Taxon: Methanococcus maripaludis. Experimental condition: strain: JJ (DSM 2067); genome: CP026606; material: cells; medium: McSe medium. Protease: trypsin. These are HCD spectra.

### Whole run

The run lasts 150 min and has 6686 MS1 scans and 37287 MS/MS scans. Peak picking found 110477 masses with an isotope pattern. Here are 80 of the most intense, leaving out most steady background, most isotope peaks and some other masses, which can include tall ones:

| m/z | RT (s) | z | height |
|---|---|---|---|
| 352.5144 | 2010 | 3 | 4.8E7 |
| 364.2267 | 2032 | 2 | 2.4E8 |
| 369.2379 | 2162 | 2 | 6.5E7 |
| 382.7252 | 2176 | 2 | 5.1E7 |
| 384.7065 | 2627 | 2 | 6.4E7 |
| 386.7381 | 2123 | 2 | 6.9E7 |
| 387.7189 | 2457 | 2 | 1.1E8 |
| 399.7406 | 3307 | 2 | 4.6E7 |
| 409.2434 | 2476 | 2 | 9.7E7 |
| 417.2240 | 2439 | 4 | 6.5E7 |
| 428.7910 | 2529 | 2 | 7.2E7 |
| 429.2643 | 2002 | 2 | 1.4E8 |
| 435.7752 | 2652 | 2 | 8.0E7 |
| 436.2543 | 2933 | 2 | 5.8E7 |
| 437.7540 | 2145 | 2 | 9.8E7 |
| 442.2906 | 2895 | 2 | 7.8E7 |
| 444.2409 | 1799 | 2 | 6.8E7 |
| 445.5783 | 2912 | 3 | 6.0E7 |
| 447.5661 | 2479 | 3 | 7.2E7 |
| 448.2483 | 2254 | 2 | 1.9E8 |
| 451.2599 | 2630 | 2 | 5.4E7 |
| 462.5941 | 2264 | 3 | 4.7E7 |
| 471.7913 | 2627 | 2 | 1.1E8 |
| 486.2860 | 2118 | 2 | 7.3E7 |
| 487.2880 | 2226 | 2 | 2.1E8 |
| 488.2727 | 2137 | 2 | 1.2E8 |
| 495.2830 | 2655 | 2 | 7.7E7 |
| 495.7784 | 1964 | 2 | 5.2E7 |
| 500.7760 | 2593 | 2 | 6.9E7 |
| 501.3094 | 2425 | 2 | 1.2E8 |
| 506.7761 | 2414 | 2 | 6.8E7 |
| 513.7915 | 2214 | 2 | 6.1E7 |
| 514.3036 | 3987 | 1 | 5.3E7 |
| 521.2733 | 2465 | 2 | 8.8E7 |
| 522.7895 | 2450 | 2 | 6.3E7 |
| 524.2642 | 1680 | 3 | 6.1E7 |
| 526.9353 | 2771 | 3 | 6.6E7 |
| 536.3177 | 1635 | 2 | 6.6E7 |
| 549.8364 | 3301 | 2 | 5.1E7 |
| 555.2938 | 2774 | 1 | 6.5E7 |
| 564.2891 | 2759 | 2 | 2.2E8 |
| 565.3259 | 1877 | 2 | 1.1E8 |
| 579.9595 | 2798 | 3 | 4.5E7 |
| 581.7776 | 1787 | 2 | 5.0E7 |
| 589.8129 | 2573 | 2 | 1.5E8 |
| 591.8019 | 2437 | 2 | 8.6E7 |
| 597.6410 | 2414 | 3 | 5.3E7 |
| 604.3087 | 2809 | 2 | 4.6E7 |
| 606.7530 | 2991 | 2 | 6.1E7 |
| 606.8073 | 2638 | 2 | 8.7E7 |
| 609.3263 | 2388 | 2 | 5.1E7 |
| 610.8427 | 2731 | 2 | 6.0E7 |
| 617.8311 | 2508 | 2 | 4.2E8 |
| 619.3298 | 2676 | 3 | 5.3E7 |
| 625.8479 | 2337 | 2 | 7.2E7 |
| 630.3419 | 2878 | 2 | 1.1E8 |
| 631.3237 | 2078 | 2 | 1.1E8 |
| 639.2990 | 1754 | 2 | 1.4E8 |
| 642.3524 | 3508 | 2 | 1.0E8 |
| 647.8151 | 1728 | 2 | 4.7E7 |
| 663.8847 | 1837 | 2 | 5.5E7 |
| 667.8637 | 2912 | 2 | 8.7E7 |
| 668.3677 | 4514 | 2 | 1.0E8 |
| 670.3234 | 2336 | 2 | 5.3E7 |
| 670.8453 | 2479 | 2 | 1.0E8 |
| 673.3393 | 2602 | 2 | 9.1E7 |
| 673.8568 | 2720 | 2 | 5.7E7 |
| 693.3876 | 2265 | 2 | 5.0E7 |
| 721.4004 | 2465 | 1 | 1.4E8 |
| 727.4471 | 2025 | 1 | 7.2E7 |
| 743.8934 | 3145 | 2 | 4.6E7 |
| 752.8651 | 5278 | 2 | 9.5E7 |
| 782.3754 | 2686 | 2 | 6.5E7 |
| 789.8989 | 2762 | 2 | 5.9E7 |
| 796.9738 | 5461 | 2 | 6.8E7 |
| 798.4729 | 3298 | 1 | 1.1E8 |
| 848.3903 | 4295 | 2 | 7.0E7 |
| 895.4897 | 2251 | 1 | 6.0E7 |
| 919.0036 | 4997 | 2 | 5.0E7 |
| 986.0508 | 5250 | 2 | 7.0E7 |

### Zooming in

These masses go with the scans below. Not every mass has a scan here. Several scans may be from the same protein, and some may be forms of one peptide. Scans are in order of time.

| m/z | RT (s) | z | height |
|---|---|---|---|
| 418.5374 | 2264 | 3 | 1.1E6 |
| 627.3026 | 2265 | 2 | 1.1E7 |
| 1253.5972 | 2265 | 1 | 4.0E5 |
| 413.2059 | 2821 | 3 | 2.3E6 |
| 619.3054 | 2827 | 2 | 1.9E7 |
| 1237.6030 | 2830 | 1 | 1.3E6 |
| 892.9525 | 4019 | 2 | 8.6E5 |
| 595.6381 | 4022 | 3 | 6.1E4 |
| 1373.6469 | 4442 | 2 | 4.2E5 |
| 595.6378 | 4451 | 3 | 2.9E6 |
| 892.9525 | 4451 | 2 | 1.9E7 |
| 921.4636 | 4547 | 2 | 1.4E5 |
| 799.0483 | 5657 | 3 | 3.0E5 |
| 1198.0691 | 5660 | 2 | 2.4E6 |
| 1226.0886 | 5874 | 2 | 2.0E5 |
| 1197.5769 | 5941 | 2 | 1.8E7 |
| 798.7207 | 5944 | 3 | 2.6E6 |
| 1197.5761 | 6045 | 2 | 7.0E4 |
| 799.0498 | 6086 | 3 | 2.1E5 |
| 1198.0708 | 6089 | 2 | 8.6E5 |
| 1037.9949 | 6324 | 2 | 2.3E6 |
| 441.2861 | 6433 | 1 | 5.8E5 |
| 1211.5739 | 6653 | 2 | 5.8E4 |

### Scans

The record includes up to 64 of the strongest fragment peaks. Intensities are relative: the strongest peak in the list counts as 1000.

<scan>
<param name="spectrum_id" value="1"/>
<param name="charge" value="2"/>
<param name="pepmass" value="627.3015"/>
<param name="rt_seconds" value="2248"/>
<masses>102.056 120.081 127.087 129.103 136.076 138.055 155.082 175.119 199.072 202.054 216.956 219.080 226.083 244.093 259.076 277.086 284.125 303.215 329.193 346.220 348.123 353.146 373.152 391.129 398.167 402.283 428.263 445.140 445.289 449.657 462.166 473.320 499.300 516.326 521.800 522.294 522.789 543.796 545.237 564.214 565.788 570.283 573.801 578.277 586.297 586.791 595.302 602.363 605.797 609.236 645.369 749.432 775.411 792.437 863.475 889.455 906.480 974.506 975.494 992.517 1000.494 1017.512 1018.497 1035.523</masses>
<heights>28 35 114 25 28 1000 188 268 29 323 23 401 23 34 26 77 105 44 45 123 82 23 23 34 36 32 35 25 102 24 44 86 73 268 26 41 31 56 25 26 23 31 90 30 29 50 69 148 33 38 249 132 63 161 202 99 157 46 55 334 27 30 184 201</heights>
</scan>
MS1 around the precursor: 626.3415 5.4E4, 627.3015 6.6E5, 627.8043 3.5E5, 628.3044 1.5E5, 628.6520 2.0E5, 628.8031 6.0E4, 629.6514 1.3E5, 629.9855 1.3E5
First choice: AM[+15.9949]ENFEAVK[+43.0058]R
Probability correct: 90%
Other possibilities: none close
Marked peaks:
| m/z | ion |
|---|---|
| 175.12 | y(1) |
| 346.22 | y(2) |
| 445.29 | y(3) |
| 516.33 | y(4) |
| 645.37 | y(5) |
| 792.44 | y(6) |
| 906.48 | y(7) |
| 1035.52 | y(8) |
| 219.08 | b(2) |
| 348.12 | b(3) |
| 462.17 | b(4) |
| 609.24 | b(5) |
| 329.19 | y(2)-NH3 |
| 428.26 | y(3)-NH3 |
| 499.30 | y(4)-NH3 |
| 775.41 | y(6)-NH3 |
| 889.46 | y(7)-NH3 |
| 1017.51 | y(8)-H2O |
| 1018.50 | y(8)-NH3 |
| 155.08 | b(2)-CH4SO |
| 284.13 | b(3)-CH4SO |
| 398.17 | b(4)-CH4SO |
| 445.14 | b(4)-NH3 |
| 545.24 | b(5)-CH4SO |
| 595.30 | prec-CH4SO²⁺ |
| 226.08 | int(EN-H2O) |
| 244.09 | int(EN) |
| 259.08 | int(M[+15.9949]E-H2O) |
| 277.09 | int(M[+15.9949]E) |
| 391.13 | int(M[+15.9949]EN) |
| 102.06 | immonium E |
| 120.08 | immonium F |

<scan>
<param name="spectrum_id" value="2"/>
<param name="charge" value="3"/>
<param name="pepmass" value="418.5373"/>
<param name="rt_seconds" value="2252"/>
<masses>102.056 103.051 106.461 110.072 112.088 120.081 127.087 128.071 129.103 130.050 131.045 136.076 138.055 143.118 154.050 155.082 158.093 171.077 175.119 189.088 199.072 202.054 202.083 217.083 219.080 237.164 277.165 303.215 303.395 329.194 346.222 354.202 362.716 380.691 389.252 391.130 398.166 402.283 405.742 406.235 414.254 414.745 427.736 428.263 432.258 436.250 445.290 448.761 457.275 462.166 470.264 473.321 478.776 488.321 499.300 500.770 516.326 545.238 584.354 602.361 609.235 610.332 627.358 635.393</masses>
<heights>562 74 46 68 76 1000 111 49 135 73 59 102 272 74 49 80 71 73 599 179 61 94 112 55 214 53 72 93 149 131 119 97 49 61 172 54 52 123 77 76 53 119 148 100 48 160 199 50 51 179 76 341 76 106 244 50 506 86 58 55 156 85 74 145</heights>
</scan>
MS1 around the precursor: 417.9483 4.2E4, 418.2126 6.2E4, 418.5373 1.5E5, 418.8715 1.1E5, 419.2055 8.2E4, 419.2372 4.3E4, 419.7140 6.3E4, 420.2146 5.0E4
Same neutral mass as scan 1, in a different charge state and at about the same time. The peaks in common include scan 1's b(2), b(4), b(5), y(1), y(2), y(3) and y(4).
First choice: AM[+15.9949]ENFEAVK[+43.0058]R
Probability correct: 90%
Other possibilities: none close
Marked peaks:
| m/z | ion |
|---|---|
| 175.12 | y(1) |
| 346.22 | y(2) |
| 445.29 | y(3) |
| 516.33 | y(4) |
| 219.08 | b(2) |
| 462.17 | b(4) |
| 609.24 | b(5) |
| 158.09 | y(1)-NH3 |
| 329.19 | y(2)-NH3 |
| 428.26 | y(3)-NH3 |
| 499.30 | y(4)-NH3 |
| 627.36 | y(5)-H2O |
| 155.08 | b(2)-CH4SO |
| 398.17 | b(4)-CH4SO |
| 545.24 | b(5)-CH4SO |
| 391.13 | int(M[+15.9949]EN) |
| 102.06 | immonium E |
| 112.09 | immonium R-NH3 |
| 120.08 | immonium F |

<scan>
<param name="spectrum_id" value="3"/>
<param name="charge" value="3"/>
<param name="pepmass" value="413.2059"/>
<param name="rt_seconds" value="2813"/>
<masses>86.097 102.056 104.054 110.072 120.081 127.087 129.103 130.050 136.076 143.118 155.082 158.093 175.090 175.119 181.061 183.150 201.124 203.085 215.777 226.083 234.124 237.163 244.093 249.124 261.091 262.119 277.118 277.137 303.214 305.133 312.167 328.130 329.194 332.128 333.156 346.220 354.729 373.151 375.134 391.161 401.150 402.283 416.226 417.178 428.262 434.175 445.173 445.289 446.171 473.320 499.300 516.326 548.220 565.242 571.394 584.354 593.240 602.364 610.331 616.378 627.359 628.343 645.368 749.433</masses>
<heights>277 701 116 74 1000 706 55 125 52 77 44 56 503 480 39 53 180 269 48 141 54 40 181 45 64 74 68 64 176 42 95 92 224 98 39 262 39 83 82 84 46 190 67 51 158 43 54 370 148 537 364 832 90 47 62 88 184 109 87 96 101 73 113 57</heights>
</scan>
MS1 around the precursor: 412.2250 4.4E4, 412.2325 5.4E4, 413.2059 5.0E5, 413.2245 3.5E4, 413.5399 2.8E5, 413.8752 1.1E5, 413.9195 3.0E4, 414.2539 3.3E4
Compared with scan 1, this peptide measures about 15.99 Da lighter. The peaks in common include that scan's y(1), y(2), y(3), y(4) and y(5). Moved by the same mass: that scan's b(2) to 203.09, b(3) to 332.13, b(4) to 446.17, b(5) to 593.24.
First choice: AMENFEAVK[+43.0058]R
Probability correct: 90%
Other possibilities: none close
Marked peaks:
| m/z | ion |
|---|---|
| 175.12 | y(1) |
| 346.22 | y(2) |
| 445.29 | y(3) |
| 516.33 | y(4) |
| 645.37 | y(5) |
| 203.09 | b(2) |
| 332.13 | b(3) |
| 446.17 | b(4) |
| 593.24 | b(5) |
| 158.09 | y(1)-NH3 |
| 329.19 | y(2)-NH3 |
| 428.26 | y(3)-NH3 |
| 499.30 | y(4)-NH3 |
| 627.36 | y(5)-H2O |
| 628.34 | y(5)-NH3 |
| 175.09 | a(2) |
| 565.24 | a(5) |
| 226.08 | int(EN-H2O) |
| 234.12 | int(NF-CO) |
| 244.09 | int(EN) |
| 249.12 | int(FE-CO) |
| 261.09 | int(ME) |
| 262.12 | int(NF) |
| 277.12 | int(FE) |
| 373.15 | int(ENF-H2O) |
| 375.13 | int(MEN) |
| 391.16 | int(ENF) |
| 102.06 | immonium E |
| 104.05 | immonium M |
| 120.08 | immonium F |

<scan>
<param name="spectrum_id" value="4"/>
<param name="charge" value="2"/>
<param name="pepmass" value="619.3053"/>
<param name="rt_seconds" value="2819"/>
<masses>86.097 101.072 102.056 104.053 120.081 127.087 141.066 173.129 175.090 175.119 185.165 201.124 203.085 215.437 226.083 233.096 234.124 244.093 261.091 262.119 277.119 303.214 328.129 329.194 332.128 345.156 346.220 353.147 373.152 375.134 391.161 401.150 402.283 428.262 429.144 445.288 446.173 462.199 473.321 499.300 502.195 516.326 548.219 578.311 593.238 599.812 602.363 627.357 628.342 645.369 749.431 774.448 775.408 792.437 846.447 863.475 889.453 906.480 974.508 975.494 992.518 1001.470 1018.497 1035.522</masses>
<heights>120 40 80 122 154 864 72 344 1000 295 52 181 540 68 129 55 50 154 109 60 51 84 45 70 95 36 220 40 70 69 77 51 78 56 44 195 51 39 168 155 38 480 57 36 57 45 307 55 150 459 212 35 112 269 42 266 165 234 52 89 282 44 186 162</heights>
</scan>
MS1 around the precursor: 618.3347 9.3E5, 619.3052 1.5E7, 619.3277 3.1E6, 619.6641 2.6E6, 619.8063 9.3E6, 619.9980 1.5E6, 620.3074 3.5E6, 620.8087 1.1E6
The same neutral mass as scan 3, in a different charge state and at about the same time. The peaks in common include scan 3's b(3), b(4), b(5), y(1), y(2), y(3), y(4) and y(5).
First choice: AMENFEAVK[+43.0058]R
Probability correct: 90%
Other possibilities: none close
Marked peaks:
| m/z | ion |
|---|---|
| 175.12 | y(1) |
| 346.22 | y(2) |
| 445.29 | y(3) |
| 516.33 | y(4) |
| 645.37 | y(5) |
| 792.44 | y(6) |
| 906.48 | y(7) |
| 1035.52 | y(8) |
| 203.09 | b(2) |
| 332.13 | b(3) |
| 446.17 | b(4) |
| 593.24 | b(5) |
| 329.19 | y(2)-NH3 |
| 428.26 | y(3)-NH3 |
| 499.30 | y(4)-NH3 |
| 627.36 | y(5)-H2O |
| 628.34 | y(5)-NH3 |
| 775.41 | y(6)-NH3 |
| 889.45 | y(7)-NH3 |
| 1018.50 | y(8)-NH3 |
| 429.14 | b(4)-NH3 |
| 175.09 | a(2) |
| 226.08 | int(EN-H2O) |
| 233.10 | int(ME-CO) |
| 234.12 | int(NF-CO) |
| 244.09 | int(EN) |
| 261.09 | int(ME) |
| 262.12 | int(NF) |
| 277.12 | int(FE) |
| 373.15 | int(ENF-H2O) |
| 375.13 | int(MEN) |
| 391.16 | int(ENF) |
| 462.20 | int(NFEA) |
| 102.06 | immonium E |
| 104.05 | immonium M |
| 120.08 | immonium F |

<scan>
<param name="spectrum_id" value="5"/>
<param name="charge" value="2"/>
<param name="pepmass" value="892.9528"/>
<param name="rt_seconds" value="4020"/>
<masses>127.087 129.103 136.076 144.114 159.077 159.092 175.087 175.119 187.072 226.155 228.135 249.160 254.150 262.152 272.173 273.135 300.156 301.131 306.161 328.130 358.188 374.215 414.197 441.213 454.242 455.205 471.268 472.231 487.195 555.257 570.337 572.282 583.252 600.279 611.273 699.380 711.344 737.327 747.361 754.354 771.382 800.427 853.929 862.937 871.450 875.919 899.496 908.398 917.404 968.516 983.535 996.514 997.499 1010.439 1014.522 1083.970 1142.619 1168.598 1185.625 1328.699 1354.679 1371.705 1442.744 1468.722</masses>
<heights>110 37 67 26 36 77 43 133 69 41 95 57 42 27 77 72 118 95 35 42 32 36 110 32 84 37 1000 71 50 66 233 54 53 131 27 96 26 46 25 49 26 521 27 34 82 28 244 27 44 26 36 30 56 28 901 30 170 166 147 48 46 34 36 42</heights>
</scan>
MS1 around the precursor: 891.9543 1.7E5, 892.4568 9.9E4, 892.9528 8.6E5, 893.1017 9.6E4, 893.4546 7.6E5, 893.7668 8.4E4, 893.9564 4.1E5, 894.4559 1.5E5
First choice: DAINWK[+43.0058]DVTEVPAQR
Probability correct: 90%
Other possibilities: none close
Marked peaks:
| m/z | ion |
|---|---|
| 175.12 | y(1) |
| 374.22 | y(3) |
| 471.27 | y(4) |
| 570.34 | y(5) |
| 699.38 | y(6) |
| 800.43 | y(7) |
| 899.50 | y(8) |
| 1014.52 | y(9) |
| 1185.63 | y(10) |
| 1371.71 | y(11) |
| 187.07 | b(2) |
| 300.16 | b(3) |
| 414.20 | b(4) |
| 600.28 | b(5) |
| 771.38 | b(6) |
| 454.24 | y(4)-NH3 |
| 996.51 | y(9)-H2O |
| 997.50 | y(9)-NH3 |
| 1168.60 | y(10)-NH3 |
| 1354.68 | y(11)-NH3 |
| 1468.72 | y(12)-NH3 |
| 583.25 | b(5)-NH3 |
| 754.35 | b(6)-NH3 |
| 159.08 | a(2) |
| 572.28 | a(5) |
| 228.14 | int(IN) |
| 273.14 | int(NW-CO) |
| 301.13 | int(NW) |
| 358.19 | int(WK[+43.0058]) |
| 472.23 | int(NWK[+43.0058]) |
| 159.09 | immonium W |

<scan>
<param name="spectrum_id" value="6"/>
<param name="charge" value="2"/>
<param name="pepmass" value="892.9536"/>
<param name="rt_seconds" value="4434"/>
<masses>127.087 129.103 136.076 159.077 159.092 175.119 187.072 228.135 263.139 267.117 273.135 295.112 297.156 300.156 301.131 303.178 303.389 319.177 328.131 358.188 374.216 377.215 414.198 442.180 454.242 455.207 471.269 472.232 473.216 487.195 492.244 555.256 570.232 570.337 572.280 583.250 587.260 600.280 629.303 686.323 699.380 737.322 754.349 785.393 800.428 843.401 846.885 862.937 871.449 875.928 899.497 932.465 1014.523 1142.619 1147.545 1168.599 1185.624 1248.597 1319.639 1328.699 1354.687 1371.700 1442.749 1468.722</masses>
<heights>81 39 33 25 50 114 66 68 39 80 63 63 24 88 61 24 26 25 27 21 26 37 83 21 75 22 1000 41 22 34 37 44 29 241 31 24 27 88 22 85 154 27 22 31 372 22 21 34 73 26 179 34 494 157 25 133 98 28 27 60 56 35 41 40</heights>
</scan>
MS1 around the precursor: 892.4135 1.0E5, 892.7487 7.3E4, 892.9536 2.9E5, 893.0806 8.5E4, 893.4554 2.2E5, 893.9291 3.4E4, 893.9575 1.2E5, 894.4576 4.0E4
Same precursor as scan 5, but 7 min later. Recurring here: that scan's y(4), y(5), y(6), y(7), y(8), y(9), y(10) and y(11).
First choice: DAINWK[+43.0058]DVTEVPAQR
Probability correct: 90%
Other possibilities: none close
Marked peaks:
| m/z | ion |
|---|---|
| 175.12 | y(1) |
| 303.18 | y(2) |
| 374.22 | y(3) |
| 471.27 | y(4) |
| 570.34 | y(5) |
| 699.38 | y(6) |
| 800.43 | y(7) |
| 899.50 | y(8) |
| 1014.52 | y(9) |
| 1185.62 | y(10) |
| 1371.70 | y(11) |
| 187.07 | b(2) |
| 300.16 | b(3) |
| 414.20 | b(4) |
| 600.28 | b(5) |
| 454.24 | y(4)-NH3 |
| 1168.60 | y(10)-NH3 |
| 1354.69 | y(11)-NH3 |
| 1468.72 | y(12)-NH3 |
| 583.25 | b(5)-NH3 |
| 754.35 | b(6)-NH3 |
| 159.08 | a(2) |
| 228.14 | int(IN) |
| 273.14 | int(NW-CO) |
| 297.16 | int(PAQ) |
| 301.13 | int(NW) |
| 358.19 | int(WK[+43.0058]) |
| 472.23 | int(NWK[+43.0058]) |
| 473.22 | int(WK[+43.0058]D) |
| 587.26 | int(NWK[+43.0058]D) |
| 159.09 | immonium W |

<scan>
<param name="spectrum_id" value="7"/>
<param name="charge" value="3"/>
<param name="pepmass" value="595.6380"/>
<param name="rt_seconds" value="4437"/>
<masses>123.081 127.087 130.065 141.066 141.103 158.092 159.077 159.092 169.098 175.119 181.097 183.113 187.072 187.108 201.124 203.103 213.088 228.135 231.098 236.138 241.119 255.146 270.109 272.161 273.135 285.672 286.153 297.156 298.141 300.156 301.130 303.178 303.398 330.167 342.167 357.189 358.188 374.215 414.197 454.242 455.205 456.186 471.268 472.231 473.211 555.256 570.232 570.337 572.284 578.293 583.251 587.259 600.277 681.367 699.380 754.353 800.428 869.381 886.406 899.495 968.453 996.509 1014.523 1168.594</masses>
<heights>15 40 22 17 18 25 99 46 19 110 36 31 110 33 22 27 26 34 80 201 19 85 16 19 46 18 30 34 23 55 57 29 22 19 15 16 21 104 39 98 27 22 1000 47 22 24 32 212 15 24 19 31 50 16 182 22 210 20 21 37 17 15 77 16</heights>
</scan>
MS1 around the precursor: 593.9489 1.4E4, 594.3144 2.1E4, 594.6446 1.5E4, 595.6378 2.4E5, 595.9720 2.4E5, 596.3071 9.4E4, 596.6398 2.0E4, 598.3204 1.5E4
Same neutral mass as scan 6, in a different charge state and at about the same time. The peaks in common include scan 6's y(2), y(3), y(4), y(5), y(6), y(7), y(8) and y(9).
First choice: DAINWK[+43.0058]DVTEVPAQR
Probability correct: 90%
Other possibilities: none close
Marked peaks:
| m/z | ion |
|---|---|
| 175.12 | y(1) |
| 303.18 | y(2) |
| 374.22 | y(3) |
| 471.27 | y(4) |
| 236.14 | y(4)²⁺ |
| 570.34 | y(5) |
| 285.67 | y(5)²⁺ |
| 699.38 | y(6) |
| 800.43 | y(7) |
| 899.50 | y(8) |
| 1014.52 | y(9) |
| 187.07 | b(2) |
| 300.16 | b(3) |
| 414.20 | b(4) |
| 600.28 | b(5) |
| 886.41 | b(7) |
| 158.09 | y(1)-NH3 |
| 286.15 | y(2)-NH3 |
| 357.19 | y(3)-NH3 |
| 454.24 | y(4)-NH3 |
| 681.37 | y(6)-H2O |
| 996.51 | y(9)-H2O |
| 1168.59 | y(10)-NH3 |
| 583.25 | b(5)-NH3 |
| 754.35 | b(6)-NH3 |
| 869.38 | b(7)-NH3 |
| 968.45 | b(8)-NH3 |
| 159.08 | a(2) |
| 272.16 | a(3) |
| 572.28 | a(5) |
| 141.10 | int(PA-CO) |
| 169.10 | int(PA) |
| 183.11 | int(VT-H2O) |
| 201.12 | int(VT) |
| 203.10 | int(TE-CO) |
| 213.09 | int(TE-H2O) |
| 228.14 | int(IN) |
| 231.10 | int(TE) |
| 273.14 | int(NW-CO) |
| 297.16 | int(PAQ) |
| 301.13 | int(NW) |
| 330.17 | int(VTE) |
| 358.19 | int(WK[+43.0058]) |
| 472.23 | int(NWK[+43.0058]) |
| 587.26 | int(NWK[+43.0058]D) |
| 159.09 | immonium W |

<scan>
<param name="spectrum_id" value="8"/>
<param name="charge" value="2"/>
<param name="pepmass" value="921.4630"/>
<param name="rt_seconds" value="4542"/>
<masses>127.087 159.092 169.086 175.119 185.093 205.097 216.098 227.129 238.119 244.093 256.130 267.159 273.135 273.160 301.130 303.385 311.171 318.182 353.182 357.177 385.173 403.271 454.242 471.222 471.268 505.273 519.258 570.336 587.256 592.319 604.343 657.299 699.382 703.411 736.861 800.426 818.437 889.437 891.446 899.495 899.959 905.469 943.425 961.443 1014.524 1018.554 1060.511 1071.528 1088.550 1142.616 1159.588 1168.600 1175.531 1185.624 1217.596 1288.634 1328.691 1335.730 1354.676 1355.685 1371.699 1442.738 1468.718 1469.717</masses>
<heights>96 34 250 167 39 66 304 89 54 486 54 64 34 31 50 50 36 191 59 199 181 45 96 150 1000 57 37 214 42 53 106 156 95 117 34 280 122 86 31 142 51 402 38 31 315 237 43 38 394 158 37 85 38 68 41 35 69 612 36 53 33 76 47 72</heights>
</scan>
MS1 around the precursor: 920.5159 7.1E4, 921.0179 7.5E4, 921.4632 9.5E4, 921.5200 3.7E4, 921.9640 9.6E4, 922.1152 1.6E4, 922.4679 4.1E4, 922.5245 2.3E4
First choice: no confident match

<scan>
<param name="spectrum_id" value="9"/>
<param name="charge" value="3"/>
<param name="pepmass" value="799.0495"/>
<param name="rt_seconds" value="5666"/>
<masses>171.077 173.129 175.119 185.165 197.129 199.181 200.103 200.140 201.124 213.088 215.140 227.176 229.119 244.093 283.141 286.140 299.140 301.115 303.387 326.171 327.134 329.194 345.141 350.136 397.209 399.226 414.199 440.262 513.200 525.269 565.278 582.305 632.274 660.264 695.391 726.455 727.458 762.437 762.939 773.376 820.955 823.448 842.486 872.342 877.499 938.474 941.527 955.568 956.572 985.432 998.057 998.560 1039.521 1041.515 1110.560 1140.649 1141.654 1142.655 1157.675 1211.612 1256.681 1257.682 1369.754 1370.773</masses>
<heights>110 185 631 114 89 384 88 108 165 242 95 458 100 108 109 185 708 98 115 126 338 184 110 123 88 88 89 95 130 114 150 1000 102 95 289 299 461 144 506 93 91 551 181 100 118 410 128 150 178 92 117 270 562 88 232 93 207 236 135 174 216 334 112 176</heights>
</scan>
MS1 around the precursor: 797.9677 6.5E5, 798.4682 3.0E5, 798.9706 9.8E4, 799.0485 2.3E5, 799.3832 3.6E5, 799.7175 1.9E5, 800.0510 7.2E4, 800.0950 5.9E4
First choice: YYADFPDIAQTATN[+0.9840]QIPFYR
Probability correct: 98%
Other possibilities: none close
Marked peaks:
| m/z | ion |
|---|---|
| 175.12 | y(1) |
| 582.31 | y(4) |
| 695.39 | y(5) |
| 823.45 | y(6) |
| 938.47 | y(7) |
| 1039.52 | y(8) |
| 1110.56 | y(9) |
| 1211.61 | y(10) |
| 327.13 | b(2) |
| 513.20 | b(4) |
| 660.26 | b(5) |
| 872.34 | b(7) |
| 985.43 | b(8) |
| 565.28 | y(4)-NH3 |
| 283.14 | y(4)-NH3²⁺ |
| 299.14 | a(2) |
| 632.27 | a(5) |
| 200.10 | int(AQ) |
| 201.12 | int(DI-CO) |
| 213.09 | int(PD) |
| 229.12 | int(DI) |
| 244.09 | int(N[+0.9840]Q) |
| 326.17 | int(PDI) |
| 345.14 | int(TN[+0.9840]Q) |
| 350.14 | int(YAD) |
| 397.21 | int(PDIA) |
| 525.27 | int(PDIAQ) |

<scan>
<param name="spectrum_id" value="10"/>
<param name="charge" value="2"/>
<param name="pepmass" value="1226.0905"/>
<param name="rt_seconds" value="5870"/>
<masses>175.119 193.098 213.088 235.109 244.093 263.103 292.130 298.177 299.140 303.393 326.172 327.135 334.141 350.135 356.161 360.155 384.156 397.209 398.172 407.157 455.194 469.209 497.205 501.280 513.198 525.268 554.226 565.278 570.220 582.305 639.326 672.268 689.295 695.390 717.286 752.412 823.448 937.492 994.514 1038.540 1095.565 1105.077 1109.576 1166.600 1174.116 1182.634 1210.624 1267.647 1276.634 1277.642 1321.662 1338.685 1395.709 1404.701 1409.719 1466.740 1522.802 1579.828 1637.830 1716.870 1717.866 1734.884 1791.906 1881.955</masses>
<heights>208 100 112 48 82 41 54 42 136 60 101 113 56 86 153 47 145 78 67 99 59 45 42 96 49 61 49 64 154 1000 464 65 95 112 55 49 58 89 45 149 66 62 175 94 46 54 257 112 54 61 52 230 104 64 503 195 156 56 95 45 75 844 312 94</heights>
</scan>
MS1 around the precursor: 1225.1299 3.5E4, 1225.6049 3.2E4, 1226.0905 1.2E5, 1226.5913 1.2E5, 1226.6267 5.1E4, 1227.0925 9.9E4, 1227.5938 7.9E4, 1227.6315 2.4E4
Relative to scan 9, the neutral mass is about 56.04 Da heavier. The peaks in common include that scan's y(1), y(4), y(5) and y(6).
First choice: [+57.0215]-YYADFPDIAQTATNQIPFYR
Probability correct: 65%
Other possibilities: YYAD[+57.0215]FPDIAQTATNQIPFYR - 5%
Localization is not certain.
Marked peaks (best match):
| m/z | ion |
|---|---|
| 175.12 | y(1) |
| 582.31 | y(4) |
| 695.39 | y(5) |
| 823.45 | y(6) |
| 937.49 | y(7) |
| 1038.54 | y(8) |
| 1109.58 | y(9) |
| 1210.62 | y(10) |
| 1338.69 | y(11) |
| 1409.72 | y(12) |
| 1522.80 | y(13) |
| 1637.83 | y(14) |
| 1734.88 | y(15) |
| 1881.96 | y(16) |
| 384.16 | b(2) |
| 455.19 | b(3) |
| 570.22 | b(4) |
| 717.29 | b(5) |
| 565.28 | y(4)-NH3 |
| 1321.66 | y(11)-NH3 |
| 1716.87 | y(15)-H2O |
| 1717.87 | y(15)-NH3 |
| 193.10 | a(1) |
| 356.16 | a(2) |
| 689.30 | a(5) |
| 213.09 | int(PD) |
| 235.11 | int(YA) |
| 263.10 | int(DF) |
| 326.17 | int(PDI) |
| 334.14 | int(ADF) |
| 350.14 | int(YAD) |
| 360.16 | int(DFP) |
| 397.21 | int(PDIA) |
| 497.21 | int(YADF) |
| 525.27 | int(PDIAQ) |

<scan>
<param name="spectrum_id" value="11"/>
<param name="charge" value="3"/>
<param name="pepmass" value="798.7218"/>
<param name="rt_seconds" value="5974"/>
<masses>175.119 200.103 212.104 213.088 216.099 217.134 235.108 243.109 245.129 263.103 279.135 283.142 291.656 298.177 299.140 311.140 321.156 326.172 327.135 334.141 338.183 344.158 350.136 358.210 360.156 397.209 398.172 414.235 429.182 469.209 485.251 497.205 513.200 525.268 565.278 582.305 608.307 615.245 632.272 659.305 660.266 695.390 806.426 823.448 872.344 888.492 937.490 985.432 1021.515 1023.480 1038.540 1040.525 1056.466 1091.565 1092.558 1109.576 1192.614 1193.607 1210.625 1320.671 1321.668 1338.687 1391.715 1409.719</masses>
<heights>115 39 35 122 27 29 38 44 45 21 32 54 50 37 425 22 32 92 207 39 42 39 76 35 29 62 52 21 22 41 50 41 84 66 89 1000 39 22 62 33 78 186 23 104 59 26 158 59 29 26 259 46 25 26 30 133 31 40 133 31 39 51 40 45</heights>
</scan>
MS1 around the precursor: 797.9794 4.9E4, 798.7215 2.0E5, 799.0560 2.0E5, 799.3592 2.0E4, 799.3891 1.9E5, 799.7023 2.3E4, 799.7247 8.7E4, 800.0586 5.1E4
Against scan 9, this peptide measures about 0.98 Da lighter. Recurring here: scan 9's b(4), b(5), b(7), b(8), y(1), y(4), y(5) and y(6). Shifted by that mass: that scan's y(7) to 937.49, y(8) to 1038.54, y(9) to 1109.58, y(10) to 1210.63.
First choice: YYADFPDIAQTATNQIPFYR
Probability correct: 99%
Other possibilities: none close
Marked peaks:
| m/z | ion |
|---|---|
| 175.12 | y(1) |
| 338.18 | y(2) |
| 485.25 | y(3) |
| 582.31 | y(4) |
| 291.66 | y(4)²⁺ |
| 695.39 | y(5) |
| 823.45 | y(6) |
| 937.49 | y(7) |
| 1038.54 | y(8) |
| 1109.58 | y(9) |
| 1210.63 | y(10) |
| 1338.69 | y(11) |
| 1409.72 | y(12) |
| 327.14 | b(2) |
| 398.17 | b(3) |
| 513.20 | b(4) |
| 660.27 | b(5) |
| 872.34 | b(7) |
| 985.43 | b(8) |
| 1056.47 | b(9) |
| 321.16 | y(2)-NH3 |
| 565.28 | y(4)-NH3 |
| 283.14 | y(4)-NH3²⁺ |
| 806.43 | y(6)-NH3 |
| 1021.52 | y(8)-NH3 |
| 1091.57 | y(9)-H2O |
| 1092.56 | y(9)-NH3 |
| 1192.61 | y(10)-H2O |
| 1193.61 | y(10)-NH3 |
| 1320.67 | y(11)-H2O |
| 1391.72 | y(12)-H2O |
| 299.14 | a(2) |
| 632.27 | a(5) |
| 200.10 | int(AQ) |
| 213.09 | int(PD) |
| 216.10 | int(TN) |
| 217.13 | int(FP-CO) |
| 235.11 | int(YA) |
| 243.11 | int(NQ) |
| 245.13 | int(FP) |
| 263.10 | int(DF) |
| 311.14 | int(FY) |
| 326.17 | int(PDI) |
| 334.14 | int(ADF) |
| 344.16 | int(TNQ) |
| 350.14 | int(YAD) |
| 360.16 | int(DFP) |
| 397.21 | int(PDIA) |
| 414.24 | int(IAQT) |
| 497.21 | int(YADF) |
| 525.27 | int(PDIAQ) |
| 1321.67 | y(11)-H2O iso1 |

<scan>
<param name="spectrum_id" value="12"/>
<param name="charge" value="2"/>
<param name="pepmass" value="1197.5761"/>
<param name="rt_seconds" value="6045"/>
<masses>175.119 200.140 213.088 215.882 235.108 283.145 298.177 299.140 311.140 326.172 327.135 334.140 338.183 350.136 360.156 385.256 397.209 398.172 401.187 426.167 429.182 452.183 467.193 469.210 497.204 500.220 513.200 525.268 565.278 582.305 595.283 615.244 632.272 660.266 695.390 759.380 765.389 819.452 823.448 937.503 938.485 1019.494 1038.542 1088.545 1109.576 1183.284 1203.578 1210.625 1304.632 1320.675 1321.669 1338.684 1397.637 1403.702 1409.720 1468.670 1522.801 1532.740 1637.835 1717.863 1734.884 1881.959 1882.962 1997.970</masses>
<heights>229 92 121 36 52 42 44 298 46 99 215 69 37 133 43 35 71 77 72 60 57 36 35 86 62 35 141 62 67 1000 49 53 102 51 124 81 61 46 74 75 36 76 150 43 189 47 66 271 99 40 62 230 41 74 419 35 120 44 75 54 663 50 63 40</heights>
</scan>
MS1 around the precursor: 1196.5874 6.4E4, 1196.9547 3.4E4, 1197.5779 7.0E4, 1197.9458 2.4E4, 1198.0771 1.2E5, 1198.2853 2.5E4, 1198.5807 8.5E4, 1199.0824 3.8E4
Same neutral mass as scan 11, in a different charge state. Shared peaks include that scan's y(4), y(5), y(6), y(8), y(9), y(10), y(11) and y(12).
First choice: YYADFPDIAQTATNQIPFYR
Probability correct: 99%
Other possibilities: none close
Marked peaks:
| m/z | ion |
|---|---|
| 175.12 | y(1) |
| 338.18 | y(2) |
| 582.31 | y(4) |
| 695.39 | y(5) |
| 823.45 | y(6) |
| 1038.54 | y(8) |
| 1109.58 | y(9) |
| 1210.63 | y(10) |
| 1338.68 | y(11) |
| 1409.72 | y(12) |
| 1522.80 | y(13) |
| 1637.84 | y(14) |
| 1734.88 | y(15) |
| 1881.96 | y(16) |
| 327.14 | b(2) |
| 398.17 | b(3) |
| 513.20 | b(4) |
| 660.27 | b(5) |
| 565.28 | y(4)-NH3 |
| 1320.68 | y(11)-H2O |
| 1717.86 | y(15)-NH3 |
| 299.14 | a(2) |
| 632.27 | a(5) |
| 213.09 | int(PD) |
| 235.11 | int(YA) |
| 283.15 | int(FY-CO) |
| 311.14 | int(FY) |
| 326.17 | int(PDI) |
| 334.14 | int(ADF) |
| 350.14 | int(YAD) |
| 360.16 | int(DFP) |
| 397.21 | int(PDIA) |
| 497.20 | int(YADF) |
| 525.27 | int(PDIAQ) |
| 1321.67 | y(11)-H2O iso1 |
| 1882.96 | y(16) iso1 |

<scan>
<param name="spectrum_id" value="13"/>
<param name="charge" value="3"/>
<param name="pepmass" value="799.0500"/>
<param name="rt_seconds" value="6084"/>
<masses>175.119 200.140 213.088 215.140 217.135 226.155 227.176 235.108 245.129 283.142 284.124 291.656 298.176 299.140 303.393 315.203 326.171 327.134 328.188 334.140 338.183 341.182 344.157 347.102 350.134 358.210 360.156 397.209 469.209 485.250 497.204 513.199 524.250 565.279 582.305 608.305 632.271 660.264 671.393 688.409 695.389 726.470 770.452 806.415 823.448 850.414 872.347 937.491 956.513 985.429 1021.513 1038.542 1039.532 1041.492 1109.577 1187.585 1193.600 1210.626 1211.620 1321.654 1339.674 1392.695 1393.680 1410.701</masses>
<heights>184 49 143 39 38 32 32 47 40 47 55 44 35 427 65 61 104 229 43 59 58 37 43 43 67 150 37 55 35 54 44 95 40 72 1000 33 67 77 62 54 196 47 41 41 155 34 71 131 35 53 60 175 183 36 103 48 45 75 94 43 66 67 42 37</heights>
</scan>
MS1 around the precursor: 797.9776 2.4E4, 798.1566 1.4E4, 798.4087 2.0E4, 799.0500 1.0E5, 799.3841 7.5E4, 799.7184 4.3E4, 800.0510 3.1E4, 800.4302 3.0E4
Same precursor as scan 9, but 7 min later. A modification may sit on another residue here, which would move the fragments between the two sites. Recurring here: that scan's b(4), b(5), b(7), b(8), y(1), y(4), y(5) and y(6).
First choice: YYADFPDIAQ[+0.9840]TATNQIPFYR
Probability correct: 98%
Other possibilities: none close
Marked peaks:
| m/z | ion |
|---|---|
| 175.12 | y(1) |
| 338.18 | y(2) |
| 485.25 | y(3) |
| 582.31 | y(4) |
| 291.66 | y(4)²⁺ |
| 695.39 | y(5) |
| 823.45 | y(6) |
| 937.49 | y(7) |
| 1038.54 | y(8) |
| 1109.58 | y(9) |
| 1210.63 | y(10) |
| 1339.67 | y(11) |
| 1410.70 | y(12) |
| 327.13 | b(2) |
| 513.20 | b(4) |
| 660.26 | b(5) |
| 872.35 | b(7) |
| 985.43 | b(8) |
| 565.28 | y(4)-NH3 |
| 283.14 | y(4)-NH3²⁺ |
| 806.42 | y(6)-NH3 |
| 1021.51 | y(8)-NH3 |
| 1193.60 | y(10)-NH3 |
| 1321.65 | y(11)-H2O |
| 1392.70 | y(12)-H2O |
| 1393.68 | y(12)-NH3 |
| 299.14 | a(2) |
| 632.27 | a(5) |
| 213.09 | int(PD) |
| 217.14 | int(FP-CO) |
| 235.11 | int(YA) |
| 245.13 | int(FP) |
| 326.17 | int(PDI) |
| 334.14 | int(ADF) |
| 344.16 | int(TNQ) |
| 350.13 | int(YAD) |
| 360.16 | int(DFP) |
| 397.21 | int(PDIA) |
| 497.20 | int(YADF) |
| 1211.62 | y(10) iso1 |

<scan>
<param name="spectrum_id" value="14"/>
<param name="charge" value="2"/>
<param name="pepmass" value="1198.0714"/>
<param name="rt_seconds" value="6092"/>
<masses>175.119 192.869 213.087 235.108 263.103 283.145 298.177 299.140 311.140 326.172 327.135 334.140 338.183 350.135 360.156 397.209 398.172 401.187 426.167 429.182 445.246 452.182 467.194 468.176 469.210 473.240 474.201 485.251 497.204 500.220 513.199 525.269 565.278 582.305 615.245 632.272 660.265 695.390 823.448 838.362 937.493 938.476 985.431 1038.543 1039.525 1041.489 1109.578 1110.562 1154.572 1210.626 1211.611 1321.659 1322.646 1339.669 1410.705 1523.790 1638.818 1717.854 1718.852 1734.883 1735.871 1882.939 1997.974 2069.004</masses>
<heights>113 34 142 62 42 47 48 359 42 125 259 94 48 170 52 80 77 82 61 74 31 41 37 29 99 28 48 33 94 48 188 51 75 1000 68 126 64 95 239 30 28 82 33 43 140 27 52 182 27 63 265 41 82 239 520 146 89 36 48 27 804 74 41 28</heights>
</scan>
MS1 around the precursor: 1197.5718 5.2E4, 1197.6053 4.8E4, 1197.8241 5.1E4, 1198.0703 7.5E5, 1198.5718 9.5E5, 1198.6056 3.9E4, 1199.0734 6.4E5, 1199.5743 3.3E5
The same neutral mass as scan 13, at another charge and at about the same time. A modification may sit on another residue here, which would move the fragments between the two sites. The peaks in common include scan 13's y(1), y(2), y(3), y(4), y(5), y(6), y(11) and y(12).
First choice: YYADFPDIAQTATN[+0.9840]QIPFYR
Probability correct: 98%
Other possibilities: none close
Marked peaks:
| m/z | ion |
|---|---|
| 175.12 | y(1) |
| 338.18 | y(2) |
| 485.25 | y(3) |
| 582.31 | y(4) |
| 695.39 | y(5) |
| 823.45 | y(6) |
| 938.48 | y(7) |
| 1039.53 | y(8) |
| 1110.56 | y(9) |
| 1211.61 | y(10) |
| 1339.67 | y(11) |
| 1410.71 | y(12) |
| 1523.79 | y(13) |
| 1638.82 | y(14) |
| 1735.87 | y(15) |
| 1882.94 | y(16) |
| 1997.97 | y(17) |
| 2069.00 | y(18) |
| 327.14 | b(2) |
| 398.17 | b(3) |
| 513.20 | b(4) |
| 660.27 | b(5) |
| 985.43 | b(8) |
| 565.28 | y(4)-NH3 |
| 1321.66 | y(11)-H2O |
| 1322.65 | y(11)-NH3 |
| 1717.85 | y(15)-H2O |
| 1718.85 | y(15)-NH3 |
| 299.14 | a(2) |
| 632.27 | a(5) |
| 213.09 | int(PD) |
| 235.11 | int(YA) |
| 263.10 | int(DF) |
| 283.15 | int(FY-CO) |
| 311.14 | int(FY) |
| 326.17 | int(PDI) |
| 334.14 | int(ADF) |
| 350.14 | int(YAD) |
| 360.16 | int(DFP) |
| 397.21 | int(PDIA) |
| 473.24 | int(FPDI) |
| 497.20 | int(YADF) |
| 525.27 | int(PDIAQ) |

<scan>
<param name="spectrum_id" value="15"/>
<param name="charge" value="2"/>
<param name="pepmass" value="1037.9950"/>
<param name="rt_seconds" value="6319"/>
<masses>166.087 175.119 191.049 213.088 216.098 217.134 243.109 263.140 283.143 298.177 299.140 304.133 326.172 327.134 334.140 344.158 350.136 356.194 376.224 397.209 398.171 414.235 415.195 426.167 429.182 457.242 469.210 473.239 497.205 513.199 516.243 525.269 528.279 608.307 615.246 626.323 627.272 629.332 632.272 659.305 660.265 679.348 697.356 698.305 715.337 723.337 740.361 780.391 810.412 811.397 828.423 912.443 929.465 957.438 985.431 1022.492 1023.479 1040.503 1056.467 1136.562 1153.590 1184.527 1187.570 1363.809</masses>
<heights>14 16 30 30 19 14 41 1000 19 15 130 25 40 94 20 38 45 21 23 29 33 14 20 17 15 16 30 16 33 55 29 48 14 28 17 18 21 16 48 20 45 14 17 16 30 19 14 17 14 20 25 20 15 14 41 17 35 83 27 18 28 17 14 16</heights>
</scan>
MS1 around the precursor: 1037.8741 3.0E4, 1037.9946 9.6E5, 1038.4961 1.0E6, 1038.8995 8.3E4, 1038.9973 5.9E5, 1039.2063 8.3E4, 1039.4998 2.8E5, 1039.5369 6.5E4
Against scan 12, this peptide measures about 319.16 Da lighter. The peaks in common include scan 12's b(2), b(3), b(4) and b(5). Shifted by that mass: scan 12's y(4) to 263.14 (y(2) here), y(5) to 376.22 (y(3) here).
First choice: YYADFPDIAQTATNQIPF
Probability correct: 99%
Other possibilities: none close
Marked peaks:
| m/z | ion |
|---|---|
| 166.09 | y(1) |
| 263.14 | y(2) |
| 376.22 | y(3) |
| 327.13 | b(2) |
| 398.17 | b(3) |
| 513.20 | b(4) |
| 660.27 | b(5) |
| 985.43 | b(8) |
| 1056.47 | b(9) |
| 1184.53 | b(10) |
| 299.14 | a(2) |
| 632.27 | a(5) |
| 957.44 | a(8) |
| 213.09 | int(PD) |
| 216.10 | int(TN) |
| 243.11 | int(NQ) |
| 326.17 | int(PDI) |
| 334.14 | int(ADF) |
| 344.16 | int(TNQ) |
| 350.14 | int(YAD) |
| 356.19 | int(NQI) |
| 397.21 | int(PDIA) |
| 414.24 | int(IAQT) |
| 415.20 | int(ATNQ) |
| 457.24 | int(TNQI) |
| 473.24 | int(FPDI) |
| 497.21 | int(YADF) |
| 525.27 | int(PDIAQ) |

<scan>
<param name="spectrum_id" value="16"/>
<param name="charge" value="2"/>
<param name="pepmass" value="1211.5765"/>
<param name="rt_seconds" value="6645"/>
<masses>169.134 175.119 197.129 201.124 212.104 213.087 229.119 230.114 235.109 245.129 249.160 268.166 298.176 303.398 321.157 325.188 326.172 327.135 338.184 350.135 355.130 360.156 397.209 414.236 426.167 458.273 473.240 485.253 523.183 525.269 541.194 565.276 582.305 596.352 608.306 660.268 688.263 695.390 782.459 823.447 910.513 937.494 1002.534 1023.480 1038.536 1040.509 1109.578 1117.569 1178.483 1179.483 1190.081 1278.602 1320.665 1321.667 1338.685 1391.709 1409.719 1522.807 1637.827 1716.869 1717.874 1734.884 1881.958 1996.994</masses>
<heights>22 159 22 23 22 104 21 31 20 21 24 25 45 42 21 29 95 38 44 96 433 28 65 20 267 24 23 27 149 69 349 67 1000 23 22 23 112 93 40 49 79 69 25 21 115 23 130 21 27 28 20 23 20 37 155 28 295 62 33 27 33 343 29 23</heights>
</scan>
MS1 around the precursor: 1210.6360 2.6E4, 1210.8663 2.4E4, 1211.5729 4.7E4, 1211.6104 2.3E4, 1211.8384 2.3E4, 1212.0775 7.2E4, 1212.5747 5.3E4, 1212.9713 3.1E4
Relative to scan 11, the neutral mass is about 27.99 Da heavier. Shared peaks include that scan's y(4), y(5), y(6), y(7), y(8), y(9), y(11) and y(12). Moved by the same mass: scan 11's b(2) to 355.13, b(3) to 426.17, b(4) to 541.19, b(5) to 688.26.
First choice: [+27.9949]-YYADFPDIAQTATNQIPFYR
Probability correct: 85%
Other possibilities: none close
Marked peaks:
| m/z | ion |
|---|---|
| 175.12 | y(1) |
| 338.18 | y(2) |
| 485.25 | y(3) |
| 582.31 | y(4) |
| 695.39 | y(5) |
| 823.45 | y(6) |
| 937.49 | y(7) |
| 1038.54 | y(8) |
| 1109.58 | y(9) |
| 1338.69 | y(11) |
| 1409.72 | y(12) |
| 1522.81 | y(13) |
| 1637.83 | y(14) |
| 1734.88 | y(15) |
| 1881.96 | y(16) |
| 1996.99 | y(17) |
| 355.13 | b(2) |
| 426.17 | b(3) |
| 541.19 | b(4) |
| 688.26 | b(5) |
| 321.16 | y(2)-NH3 |
| 565.28 | y(4)-NH3 |
| 1320.67 | y(11)-H2O |
| 1321.67 | y(11)-NH3 |
| 1391.71 | y(12)-H2O |
| 1716.87 | y(15)-H2O |
| 1717.87 | y(15)-NH3 |
| 523.18 | b(4)-H2O |
| 327.14 | a(2) |
| 660.27 | a(5) |
| 201.12 | int(DI-CO) |
| 212.10 | int(QT-H2O) |
| 213.09 | int(PD) |
| 229.12 | int(DI) |
| 230.11 | int(QT) |
| 235.11 | int(YA) |
| 245.13 | int(FP) |
| 326.17 | int(PDI) |
| 350.14 | int(YAD) |
| 360.16 | int(DFP) |
| 397.21 | int(PDIA) |
| 414.24 | int(IAQT) |
| 473.24 | int(FPDI) |
| 525.27 | int(PDIAQ) |

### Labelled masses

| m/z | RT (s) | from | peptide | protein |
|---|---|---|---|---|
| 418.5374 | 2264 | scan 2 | AM[+15.9949]ENFEAVK[+43.0058]R | fruA |
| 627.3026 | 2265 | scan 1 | AM[+15.9949]ENFEAVK[+43.0058]R | fruA |
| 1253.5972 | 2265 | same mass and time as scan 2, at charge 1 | AM[+15.9949]ENFEAVK[+43.0058]R | fruA |
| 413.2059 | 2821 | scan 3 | AMENFEAVK[+43.0058]R | fruA |
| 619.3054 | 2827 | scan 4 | AMENFEAVK[+43.0058]R | fruA |
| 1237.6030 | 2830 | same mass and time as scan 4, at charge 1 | AMENFEAVK[+43.0058]R | fruA |
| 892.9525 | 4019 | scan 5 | DAINWK[+43.0058]DVTEVPAQR | fruA |
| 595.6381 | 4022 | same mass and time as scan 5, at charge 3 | DAINWK[+43.0058]DVTEVPAQR | fruA |
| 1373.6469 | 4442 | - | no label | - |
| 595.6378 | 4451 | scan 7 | DAINWK[+43.0058]DVTEVPAQR | fruA |
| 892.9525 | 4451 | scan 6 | DAINWK[+43.0058]DVTEVPAQR | fruA |
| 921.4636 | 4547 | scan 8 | no label | - |
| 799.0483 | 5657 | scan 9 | YYADFPDIAQTATN[+0.9840]QIPFYR | fruA |
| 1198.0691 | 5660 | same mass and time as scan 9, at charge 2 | YYADFPDIAQTATN[+0.9840]QIPFYR | fruA |
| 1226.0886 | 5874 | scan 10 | [+57.0215]-YYADFPDIAQTATNQIPFYR (uncertain) | fruA, if the peptide is right |
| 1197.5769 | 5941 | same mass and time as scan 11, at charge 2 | YYADFPDIAQTATNQIPFYR | fruA |
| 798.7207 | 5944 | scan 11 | YYADFPDIAQTATNQIPFYR | fruA |
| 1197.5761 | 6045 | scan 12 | YYADFPDIAQTATNQIPFYR | fruA |
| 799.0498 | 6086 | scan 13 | YYADFPDIAQ[+0.9840]TATNQIPFYR | fruA |
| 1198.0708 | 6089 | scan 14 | YYADFPDIAQTATN[+0.9840]QIPFYR | fruA |
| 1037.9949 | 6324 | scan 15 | YYADFPDIAQTATNQIPF | fruA |
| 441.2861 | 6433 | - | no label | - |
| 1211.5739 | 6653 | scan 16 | [+27.9949]-YYADFPDIAQTATNQIPFYR | fruA |

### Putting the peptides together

- Scans 1, 2, 3, 4, 5, 6, 7, 9, 11, 12, 13, 14, 15 and 16: 4 peptides of Coenzyme F420 hydrogenase subunit alpha (fruA, A0A2L1CBU4). These scans cover residues 227-261 and 293-302 of its 414 residues. Scan 10 may belong here too.